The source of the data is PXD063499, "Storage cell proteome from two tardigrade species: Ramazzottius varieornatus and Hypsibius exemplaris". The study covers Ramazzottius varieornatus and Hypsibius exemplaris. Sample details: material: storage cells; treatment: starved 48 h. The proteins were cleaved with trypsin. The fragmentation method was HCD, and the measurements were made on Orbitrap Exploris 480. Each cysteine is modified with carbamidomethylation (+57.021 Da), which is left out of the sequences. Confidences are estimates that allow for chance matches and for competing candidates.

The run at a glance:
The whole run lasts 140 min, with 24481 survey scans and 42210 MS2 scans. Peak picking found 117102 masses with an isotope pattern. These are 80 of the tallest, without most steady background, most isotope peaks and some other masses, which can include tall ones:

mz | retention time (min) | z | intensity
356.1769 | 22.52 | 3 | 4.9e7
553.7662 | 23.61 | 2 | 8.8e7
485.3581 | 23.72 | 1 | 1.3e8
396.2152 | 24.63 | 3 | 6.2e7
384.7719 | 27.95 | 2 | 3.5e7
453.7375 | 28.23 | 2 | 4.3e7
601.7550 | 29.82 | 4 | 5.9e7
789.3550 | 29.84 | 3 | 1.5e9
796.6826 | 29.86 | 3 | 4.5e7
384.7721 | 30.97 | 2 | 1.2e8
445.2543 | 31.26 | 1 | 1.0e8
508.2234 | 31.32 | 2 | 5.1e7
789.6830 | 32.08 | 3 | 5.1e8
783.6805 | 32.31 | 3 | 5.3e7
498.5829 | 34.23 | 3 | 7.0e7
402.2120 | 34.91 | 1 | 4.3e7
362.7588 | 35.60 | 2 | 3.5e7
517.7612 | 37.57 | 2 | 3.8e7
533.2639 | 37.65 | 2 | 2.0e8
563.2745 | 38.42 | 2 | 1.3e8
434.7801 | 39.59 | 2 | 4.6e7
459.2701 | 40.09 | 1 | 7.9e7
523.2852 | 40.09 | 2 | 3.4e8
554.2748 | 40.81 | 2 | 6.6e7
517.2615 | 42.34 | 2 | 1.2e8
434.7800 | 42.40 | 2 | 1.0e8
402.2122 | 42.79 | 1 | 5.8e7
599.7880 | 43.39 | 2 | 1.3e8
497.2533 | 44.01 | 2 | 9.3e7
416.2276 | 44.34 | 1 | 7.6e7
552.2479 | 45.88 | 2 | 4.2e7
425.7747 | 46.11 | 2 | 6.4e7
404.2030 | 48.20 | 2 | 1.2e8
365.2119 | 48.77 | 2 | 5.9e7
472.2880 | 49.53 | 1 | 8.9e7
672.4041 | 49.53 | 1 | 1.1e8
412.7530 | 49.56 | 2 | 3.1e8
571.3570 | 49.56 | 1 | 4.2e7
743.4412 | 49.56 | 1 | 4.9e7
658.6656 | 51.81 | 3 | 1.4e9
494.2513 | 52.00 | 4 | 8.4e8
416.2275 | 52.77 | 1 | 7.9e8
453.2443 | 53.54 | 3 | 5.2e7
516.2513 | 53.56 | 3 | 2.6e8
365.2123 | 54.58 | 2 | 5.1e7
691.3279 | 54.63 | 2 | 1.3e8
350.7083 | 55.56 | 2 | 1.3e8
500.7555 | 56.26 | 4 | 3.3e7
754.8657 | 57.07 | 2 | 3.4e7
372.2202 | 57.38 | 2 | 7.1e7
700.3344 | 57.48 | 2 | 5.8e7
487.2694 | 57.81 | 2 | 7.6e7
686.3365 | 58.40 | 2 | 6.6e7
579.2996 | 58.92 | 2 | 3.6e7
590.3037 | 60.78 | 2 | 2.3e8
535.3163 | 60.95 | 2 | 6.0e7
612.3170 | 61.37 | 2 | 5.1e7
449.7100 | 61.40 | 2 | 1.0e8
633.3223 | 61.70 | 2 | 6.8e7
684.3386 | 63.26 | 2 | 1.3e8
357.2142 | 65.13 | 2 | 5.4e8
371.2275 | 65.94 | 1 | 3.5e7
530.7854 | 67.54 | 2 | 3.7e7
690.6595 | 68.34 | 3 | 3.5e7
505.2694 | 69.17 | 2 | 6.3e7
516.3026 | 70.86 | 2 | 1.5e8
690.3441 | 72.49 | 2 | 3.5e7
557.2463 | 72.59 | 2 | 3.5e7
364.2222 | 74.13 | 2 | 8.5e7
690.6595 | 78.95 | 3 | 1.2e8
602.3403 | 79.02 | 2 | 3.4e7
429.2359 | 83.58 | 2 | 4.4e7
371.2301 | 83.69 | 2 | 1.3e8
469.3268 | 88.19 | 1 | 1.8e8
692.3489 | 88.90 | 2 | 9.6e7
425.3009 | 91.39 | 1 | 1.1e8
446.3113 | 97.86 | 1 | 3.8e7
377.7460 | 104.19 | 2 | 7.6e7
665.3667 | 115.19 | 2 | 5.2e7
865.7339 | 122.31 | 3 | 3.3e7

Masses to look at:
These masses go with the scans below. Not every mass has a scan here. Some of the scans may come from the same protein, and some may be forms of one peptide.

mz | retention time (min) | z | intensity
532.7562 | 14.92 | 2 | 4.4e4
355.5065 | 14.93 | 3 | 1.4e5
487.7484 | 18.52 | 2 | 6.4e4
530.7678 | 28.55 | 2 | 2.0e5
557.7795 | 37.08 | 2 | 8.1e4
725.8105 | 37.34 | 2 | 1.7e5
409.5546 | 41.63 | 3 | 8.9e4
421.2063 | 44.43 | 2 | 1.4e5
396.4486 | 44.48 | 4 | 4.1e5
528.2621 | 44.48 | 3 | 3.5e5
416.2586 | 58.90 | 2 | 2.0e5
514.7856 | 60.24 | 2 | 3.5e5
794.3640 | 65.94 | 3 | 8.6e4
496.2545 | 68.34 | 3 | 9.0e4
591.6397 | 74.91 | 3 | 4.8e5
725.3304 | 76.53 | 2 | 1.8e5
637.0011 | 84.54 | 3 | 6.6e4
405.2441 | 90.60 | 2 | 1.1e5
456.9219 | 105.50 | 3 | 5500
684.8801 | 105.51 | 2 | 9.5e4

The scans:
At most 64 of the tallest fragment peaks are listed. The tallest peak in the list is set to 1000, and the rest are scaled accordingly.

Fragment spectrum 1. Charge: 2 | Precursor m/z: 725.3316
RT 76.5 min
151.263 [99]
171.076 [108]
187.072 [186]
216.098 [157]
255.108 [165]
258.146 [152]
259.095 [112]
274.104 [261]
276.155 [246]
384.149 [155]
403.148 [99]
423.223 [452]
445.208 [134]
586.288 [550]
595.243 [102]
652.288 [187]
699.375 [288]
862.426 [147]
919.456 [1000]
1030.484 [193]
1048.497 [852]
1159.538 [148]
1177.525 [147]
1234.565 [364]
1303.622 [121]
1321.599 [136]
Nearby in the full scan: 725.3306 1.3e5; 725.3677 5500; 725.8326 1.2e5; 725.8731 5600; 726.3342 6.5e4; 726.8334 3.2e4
Ranking:
* GASGEEGYLYFEK (confidence 0.99)
Peak assignments: y7 (919.456); y8 (1048.497); y4 (586.288); y3 (423.223); y10 (1234.565); y5 (699.375); int SGE (274.104); y2 (276.155); y8-H2O (1030.484); y11-H2O++ (652.288); int GE (187.072); b4-H2O (255.108); b3 (216.098); b5-H2O (384.149); y2-H2O (258.146); y9-H2O (1159.538); y9 (1177.525); y6 (862.426); y11 (1321.599); int EE (259.095); int SGEE (403.148)

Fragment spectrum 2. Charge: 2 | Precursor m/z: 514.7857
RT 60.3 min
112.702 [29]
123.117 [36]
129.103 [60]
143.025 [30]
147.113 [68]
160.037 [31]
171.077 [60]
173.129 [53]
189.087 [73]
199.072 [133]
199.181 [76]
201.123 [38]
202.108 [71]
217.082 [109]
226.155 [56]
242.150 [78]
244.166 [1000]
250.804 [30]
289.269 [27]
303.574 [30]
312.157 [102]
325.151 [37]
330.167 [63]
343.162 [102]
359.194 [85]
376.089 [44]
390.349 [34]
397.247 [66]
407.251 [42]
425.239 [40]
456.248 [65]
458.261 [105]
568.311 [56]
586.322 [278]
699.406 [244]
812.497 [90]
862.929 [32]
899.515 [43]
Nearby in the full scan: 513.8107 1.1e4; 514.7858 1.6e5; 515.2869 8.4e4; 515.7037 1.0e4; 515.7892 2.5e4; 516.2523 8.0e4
Ranking:
* ESLLQVDPK (confidence 0.99)
Peak assignments: y2 (244.166); y5 (586.322); y6 (699.406); b2-H2O (199.072); b2 (217.082); y4 (458.261); b3-H2O (312.157); int QVD (343.162); y7 (812.497); y3 (359.194); int LQ (242.150); a2 (189.087); y1 (147.113); int LQVD (456.248); b3 (330.167); y1-H2O (129.103); y2-H2O (226.155); y5-H2O (568.311); int SL-CO (173.129); y8 (899.515); b4-H2O (425.239); int SL (201.123)

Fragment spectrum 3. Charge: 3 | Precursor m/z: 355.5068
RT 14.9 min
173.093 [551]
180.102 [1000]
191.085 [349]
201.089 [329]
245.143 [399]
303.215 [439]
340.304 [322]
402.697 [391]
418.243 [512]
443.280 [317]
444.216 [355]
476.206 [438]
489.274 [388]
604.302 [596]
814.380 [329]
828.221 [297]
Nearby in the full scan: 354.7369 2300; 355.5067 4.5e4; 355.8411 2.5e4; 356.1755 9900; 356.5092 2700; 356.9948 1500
Ranking:
* LM[+15.9949]AEDADRK (confidence 0.99)
Peak assignments: y5 (604.302); y3 (418.243); y2 (303.215); y8++ (476.206); y4++ (245.143); y7++ (402.697); y4 (489.274); y8-CH4SO++ (444.216)

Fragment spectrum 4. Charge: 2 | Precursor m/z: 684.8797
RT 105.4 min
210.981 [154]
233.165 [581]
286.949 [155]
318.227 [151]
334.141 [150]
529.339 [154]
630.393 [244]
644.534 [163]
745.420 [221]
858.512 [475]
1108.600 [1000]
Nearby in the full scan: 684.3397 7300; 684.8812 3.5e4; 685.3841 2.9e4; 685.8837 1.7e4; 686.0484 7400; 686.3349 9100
Ranking:
* LFSYLDTQLLR (confidence 0.99)
Peak assignments: y9 (1108.600); a2 (233.165); y7 (858.512); y5 (630.393); y6 (745.420)

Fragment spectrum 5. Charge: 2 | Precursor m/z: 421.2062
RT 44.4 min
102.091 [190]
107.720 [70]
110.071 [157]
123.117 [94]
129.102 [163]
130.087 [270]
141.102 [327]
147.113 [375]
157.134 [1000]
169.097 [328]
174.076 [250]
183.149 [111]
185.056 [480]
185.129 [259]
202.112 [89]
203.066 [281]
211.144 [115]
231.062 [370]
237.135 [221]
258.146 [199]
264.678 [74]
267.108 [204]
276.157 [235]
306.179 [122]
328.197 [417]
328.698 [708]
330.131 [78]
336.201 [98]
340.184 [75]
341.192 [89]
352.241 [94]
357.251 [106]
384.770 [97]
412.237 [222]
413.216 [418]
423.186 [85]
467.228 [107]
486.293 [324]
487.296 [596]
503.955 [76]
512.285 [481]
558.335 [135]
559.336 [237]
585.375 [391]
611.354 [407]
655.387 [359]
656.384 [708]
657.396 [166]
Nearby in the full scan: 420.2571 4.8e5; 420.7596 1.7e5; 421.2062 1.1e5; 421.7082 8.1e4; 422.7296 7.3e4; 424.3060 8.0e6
Ranking:
* DDVVHEK (confidence 0.99)
Peak assignments: y4 (512.285); y3 (413.216); y5 (611.354); y1 (147.113); b2 (231.062); a2 (203.066); y1-NH3 (130.087); y2 (276.157); y2-H2O (258.146); y1-H2O (129.102); imm H (110.071); y5++ (306.179); int VVH (336.201); b3 (330.131)

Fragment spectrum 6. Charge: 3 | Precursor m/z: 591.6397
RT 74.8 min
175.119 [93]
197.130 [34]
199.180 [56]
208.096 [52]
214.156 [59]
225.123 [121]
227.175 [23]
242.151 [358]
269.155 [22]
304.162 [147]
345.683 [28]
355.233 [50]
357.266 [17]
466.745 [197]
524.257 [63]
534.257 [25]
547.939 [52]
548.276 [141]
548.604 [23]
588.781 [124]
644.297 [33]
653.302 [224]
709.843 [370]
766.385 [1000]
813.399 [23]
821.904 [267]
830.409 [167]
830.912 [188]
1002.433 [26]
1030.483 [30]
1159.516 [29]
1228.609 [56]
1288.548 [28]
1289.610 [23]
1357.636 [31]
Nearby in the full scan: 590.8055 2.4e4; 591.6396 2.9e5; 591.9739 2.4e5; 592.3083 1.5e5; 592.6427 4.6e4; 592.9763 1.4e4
Ranking:
* IQLLEEDLERTEER (confidence 0.99)
Peak assignments: y12++ (766.385); y11++ (709.843); b2 (242.151); y13-NH3++ (821.904); y10++ (653.302); y7++ (466.745); y13++ iso1 (830.912); y13++ (830.409); y2 (304.162); y9++ (588.781); b2-NH3 (225.123); y1 (175.119); y8++ (524.257); a2 (214.156); int LL-CO (199.180); b3 (355.233); y10-H2O++ (644.297); y8-NH3 (1030.483); y9-NH3 (1159.516); y5++ (345.683); y4 (534.257); int LL (227.175)

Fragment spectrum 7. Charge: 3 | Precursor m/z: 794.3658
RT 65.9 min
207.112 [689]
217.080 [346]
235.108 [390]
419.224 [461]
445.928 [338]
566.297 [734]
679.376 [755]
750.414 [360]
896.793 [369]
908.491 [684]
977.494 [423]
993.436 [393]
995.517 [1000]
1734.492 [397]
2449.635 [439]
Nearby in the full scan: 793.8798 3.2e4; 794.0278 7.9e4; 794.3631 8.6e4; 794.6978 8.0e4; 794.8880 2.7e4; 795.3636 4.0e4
Ranking:
* AYSNNM[+15.9949]QVSESSASGTALFSGQK picked at isotope +1 (confidence 0.90)
Peak assignments: y10 (995.517); y6 (679.376); y5 (566.297); a2 (207.112); y9 (908.491); y4 (419.224); y10-H2O (977.494); b2 (235.108); y7 (750.414); int SE (217.080)

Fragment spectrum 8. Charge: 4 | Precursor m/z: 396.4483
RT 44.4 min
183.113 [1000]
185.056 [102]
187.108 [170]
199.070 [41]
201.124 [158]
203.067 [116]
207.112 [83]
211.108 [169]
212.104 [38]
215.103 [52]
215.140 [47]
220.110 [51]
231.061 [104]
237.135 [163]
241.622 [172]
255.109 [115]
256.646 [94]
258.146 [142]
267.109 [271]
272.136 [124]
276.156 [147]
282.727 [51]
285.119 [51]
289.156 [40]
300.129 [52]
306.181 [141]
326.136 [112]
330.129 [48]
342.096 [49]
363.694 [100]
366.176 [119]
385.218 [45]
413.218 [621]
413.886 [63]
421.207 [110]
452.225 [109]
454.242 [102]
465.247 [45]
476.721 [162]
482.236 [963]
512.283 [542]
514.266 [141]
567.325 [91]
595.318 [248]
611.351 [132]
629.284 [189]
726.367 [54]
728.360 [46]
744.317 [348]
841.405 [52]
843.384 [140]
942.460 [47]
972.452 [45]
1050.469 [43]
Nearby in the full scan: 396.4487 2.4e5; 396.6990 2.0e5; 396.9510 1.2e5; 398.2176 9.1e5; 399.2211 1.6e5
Relative to scan 5, the neutral mass is about 741.37 Da heavier. Shared peaks include scan 5's y2, y3, y4, y5 and y5++.
Ranking:
* EVDRLEDDVVHEK (confidence 0.99)
Peak assignments: b4-H2O (482.236); y3 (413.218); y4 (512.283); int HE (267.109); b5-H2O (595.318); b4-H2O++ (241.622); int VD-CO (187.108); b2-H2O (211.108); int VH (237.135); y8-H2O++ (476.721); a2 (201.124); y2 (276.156); y2-H2O (258.146); y5++ (306.181); int DRLE (514.266); y5 (611.351); int DR (272.136); int VHE (366.176); int DD-CO (203.067); b3-H2O (326.136); y7++ (421.207); y11+++ (452.225); int DD (231.061); y6++ (363.694); y4++ (256.646); y3++ (207.112); y10+++ (413.886); y7 (841.405); int VD (215.103); int DDV (330.129); int VVHE (465.247); int DRL (385.218)

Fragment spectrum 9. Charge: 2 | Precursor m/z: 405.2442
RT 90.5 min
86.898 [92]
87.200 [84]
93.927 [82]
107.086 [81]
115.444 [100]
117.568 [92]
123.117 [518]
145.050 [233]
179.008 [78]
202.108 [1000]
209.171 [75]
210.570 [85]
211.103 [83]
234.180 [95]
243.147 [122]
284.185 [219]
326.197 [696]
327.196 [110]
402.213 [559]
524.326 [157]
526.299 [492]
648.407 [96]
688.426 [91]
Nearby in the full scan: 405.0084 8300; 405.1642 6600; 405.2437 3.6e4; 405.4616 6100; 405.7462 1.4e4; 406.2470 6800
Ranking: no reliable match

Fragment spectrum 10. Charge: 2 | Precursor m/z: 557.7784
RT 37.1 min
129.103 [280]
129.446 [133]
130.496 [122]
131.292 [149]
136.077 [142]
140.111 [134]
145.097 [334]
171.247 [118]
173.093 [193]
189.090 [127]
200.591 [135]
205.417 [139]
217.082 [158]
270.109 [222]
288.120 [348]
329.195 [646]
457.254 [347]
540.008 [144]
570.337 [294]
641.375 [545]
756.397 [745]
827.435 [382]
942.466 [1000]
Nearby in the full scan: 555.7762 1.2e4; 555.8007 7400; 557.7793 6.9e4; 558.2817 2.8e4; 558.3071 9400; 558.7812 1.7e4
Ranking:
* ATDADALQPGR (confidence 0.99)
Peak assignments: y9 (942.466); y7 (756.397); y3 (329.195); y6 (641.375); y8 (827.435); b3 (288.120); y4 (457.254); a2 (145.097); y5 (570.337); b3-H2O (270.109); b2 (173.093); int TD (217.082)

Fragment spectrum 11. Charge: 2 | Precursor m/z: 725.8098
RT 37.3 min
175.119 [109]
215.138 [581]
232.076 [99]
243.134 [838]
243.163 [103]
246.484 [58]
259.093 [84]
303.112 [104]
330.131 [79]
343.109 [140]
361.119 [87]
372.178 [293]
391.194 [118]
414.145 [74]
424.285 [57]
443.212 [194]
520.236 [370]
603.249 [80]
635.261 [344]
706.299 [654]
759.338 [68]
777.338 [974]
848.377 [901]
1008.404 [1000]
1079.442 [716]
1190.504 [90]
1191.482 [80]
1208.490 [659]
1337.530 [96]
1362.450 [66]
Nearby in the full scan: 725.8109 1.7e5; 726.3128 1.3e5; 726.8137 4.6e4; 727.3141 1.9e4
Ranking:
* LEEACAAADESER (confidence 0.99)
Peak assignments: y9 (1008.404); y7 (777.338); y8 (848.377); b2 (243.134); y10 (1079.442); y11 (1208.490); y6 (706.299); a2 (215.138); y4 (520.236); y5 (635.261); b3 (372.178); b4 (443.212); int EAC-H2O (343.109); y3 (391.194); y1 (175.119); int ACA (303.112); int AC (232.076); y12 (1337.530); int EAC (361.119); int EE (259.093); b5 (603.249); int EEA (330.131)

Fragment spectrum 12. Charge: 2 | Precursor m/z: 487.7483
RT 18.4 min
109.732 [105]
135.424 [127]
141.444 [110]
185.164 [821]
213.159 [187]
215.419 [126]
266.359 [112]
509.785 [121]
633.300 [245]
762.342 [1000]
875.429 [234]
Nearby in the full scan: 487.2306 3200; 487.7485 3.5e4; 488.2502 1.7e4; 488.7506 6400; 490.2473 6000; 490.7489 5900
Ranking:
* VLENAEGSR (confidence 0.90)
Peak assignments: y7 (762.342); a2 (185.164); y6 (633.300); y8 (875.429); b2 (213.159)

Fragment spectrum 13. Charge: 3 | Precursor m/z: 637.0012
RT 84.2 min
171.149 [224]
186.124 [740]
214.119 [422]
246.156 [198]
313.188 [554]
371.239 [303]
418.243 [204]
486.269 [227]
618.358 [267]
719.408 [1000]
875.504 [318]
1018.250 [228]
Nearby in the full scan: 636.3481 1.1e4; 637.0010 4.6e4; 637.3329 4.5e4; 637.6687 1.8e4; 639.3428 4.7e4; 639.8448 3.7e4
Ranking:
* NVVVFVGDGM[+15.9949]GVTTVTAAR (confidence 0.90)
Peak assignments: y7 (719.408); a2 (186.124); b3 (313.188); b2 (214.119); y9 (875.504); y6 (618.358); y4 (418.243); y2 (246.156)

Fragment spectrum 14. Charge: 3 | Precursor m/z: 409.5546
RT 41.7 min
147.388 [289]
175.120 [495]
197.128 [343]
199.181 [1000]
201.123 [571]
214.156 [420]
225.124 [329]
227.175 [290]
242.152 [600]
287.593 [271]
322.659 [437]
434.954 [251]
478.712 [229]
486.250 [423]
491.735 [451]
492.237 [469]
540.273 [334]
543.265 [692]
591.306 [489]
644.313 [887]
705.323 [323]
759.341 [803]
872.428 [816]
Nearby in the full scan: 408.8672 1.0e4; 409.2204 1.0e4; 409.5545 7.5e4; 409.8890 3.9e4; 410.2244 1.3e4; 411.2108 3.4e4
Ranking:
* ILQLDTGSSHR (confidence 0.99)
Peak assignments: a2 (199.181); y6 (644.313); y8 (872.428); y7 (759.341); y5 (543.265); int LQ (242.152); y1 (175.120); y9-NH3++ (492.237); y9-H2O++ (491.735); y6++ (322.659); y4 (486.250); int LQ-CO (214.156); b2 (227.175)

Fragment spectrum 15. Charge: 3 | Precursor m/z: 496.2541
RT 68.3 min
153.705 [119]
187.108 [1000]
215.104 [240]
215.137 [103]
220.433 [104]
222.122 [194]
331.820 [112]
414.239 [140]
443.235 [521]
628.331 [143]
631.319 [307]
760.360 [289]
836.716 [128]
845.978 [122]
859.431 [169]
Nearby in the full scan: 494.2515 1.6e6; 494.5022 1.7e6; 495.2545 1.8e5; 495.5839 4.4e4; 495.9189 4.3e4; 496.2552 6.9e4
Ranking:
* DVATQLVETSPGNR (confidence 0.90)
Peak assignments: a2 (187.108); y4 (443.235); y6 (631.319); y7 (760.360); b2 (215.104); y4++ (222.122); y8 (859.431); b6 (628.331)

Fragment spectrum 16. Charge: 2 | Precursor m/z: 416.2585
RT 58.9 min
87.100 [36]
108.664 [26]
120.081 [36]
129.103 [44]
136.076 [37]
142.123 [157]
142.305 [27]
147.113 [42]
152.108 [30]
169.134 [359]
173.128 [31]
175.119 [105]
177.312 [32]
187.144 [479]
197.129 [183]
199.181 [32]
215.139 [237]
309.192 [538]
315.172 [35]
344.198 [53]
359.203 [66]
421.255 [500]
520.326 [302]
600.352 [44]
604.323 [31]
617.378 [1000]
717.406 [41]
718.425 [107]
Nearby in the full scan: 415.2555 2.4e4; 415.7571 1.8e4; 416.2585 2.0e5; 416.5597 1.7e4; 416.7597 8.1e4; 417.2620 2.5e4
Ranking:
* LTPVFVR (confidence 0.60)
* ITPVFVR (confidence 0.35)
Peak assignments under the best match: y5 (617.378); y5++ (309.192); y3 (421.255); a2 (187.144); y4 (520.326); b2 (215.139); b2-H2O (197.129); y6 (718.425); y1 (175.119); int PVF (344.198); y5-NH3 (600.352); imm F (120.081)

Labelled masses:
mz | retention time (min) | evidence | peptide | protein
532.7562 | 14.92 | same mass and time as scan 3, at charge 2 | LM[+15.9949]AEDADRK | Tropomyosin (A0A1W0WIG1)
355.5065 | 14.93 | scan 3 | LM[+15.9949]AEDADRK | Tropomyosin (A0A1W0WIG1)
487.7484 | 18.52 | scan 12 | VLENAEGSR | HSP70-2 (A0A1D1UUL7)
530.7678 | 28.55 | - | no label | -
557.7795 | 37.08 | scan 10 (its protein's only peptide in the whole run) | ATDADALQPGR | fructose-bisphosphatase (A0A1W0X5S0) (rests on one peptide)
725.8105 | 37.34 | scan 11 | LEEACAAADESER | Tropomyosin (A0A1W0WIG1)
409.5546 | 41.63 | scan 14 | ILQLDTGSSHR | DHHA2 domain-containing protein (A0A1W0XDC9)
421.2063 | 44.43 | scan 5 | DDVVHEK | Tropomyosin (A0A1W0WIG1)
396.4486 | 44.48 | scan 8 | EVDRLEDDVVHEK | Tropomyosin (A0A1W0WIG1)
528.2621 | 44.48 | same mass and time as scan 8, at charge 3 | EVDRLEDDVVHEK | Tropomyosin (A0A1W0WIG1)
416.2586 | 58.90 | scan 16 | LTPVFVR (I or L uncertain) | Catalase (A0A1D1VXF6)
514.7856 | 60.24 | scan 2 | ESLLQVDPK | alkaline phosphatase (A0A1W0X4S6)
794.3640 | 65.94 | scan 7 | AYSNNM[+15.9949]QVSESSASGTALFSGQK picked at isotope +1 | alkaline phosphatase (A0A1W0X4S6)
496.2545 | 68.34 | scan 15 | DVATQLVETSPGNR | alkaline phosphatase (A0A1W0X4S6)
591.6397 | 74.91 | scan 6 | IQLLEEDLERTEER | Tropomyosin (A0A1W0WIG1)
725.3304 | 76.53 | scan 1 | GASGEEGYLYFEK | alkaline phosphatase (A0A1W0X4S6)
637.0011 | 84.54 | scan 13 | NVVVFVGDGM[+15.9949]GVTTVTAAR | alkaline phosphatase (A0A1W0X4S6)
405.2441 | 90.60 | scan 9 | no label | -
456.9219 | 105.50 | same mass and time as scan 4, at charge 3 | LFSYLDTQLLR | Catalase (A0A1D1VXF6)
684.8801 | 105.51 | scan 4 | LFSYLDTQLLR | Catalase (A0A1D1VXF6)

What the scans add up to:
- Scans 1, 2, 7, 13 and 15: 5 peptides of alkaline phosphatase (BV898_03690, A0A1W0X4S6). These scans cover residues 52-70, 78-90, 99-121, 202-215 and 273-281 of its 503 residues.
- Scans 3, 5, 6, 8 and 11: 5 peptides of Tropomyosin (BV898_10871, A0A1W0WIG1). These scans cover residues 59-72, 80-92, 120-128 and 219-231 of its 251 residues.
- Scans 4 and 16: 2 peptides of Catalase (RvY_15726-1, A0A1D1VXF6, Ramazzottius varieornatus). These scans cover residues 152-158 and 405-415 of its 749 residues.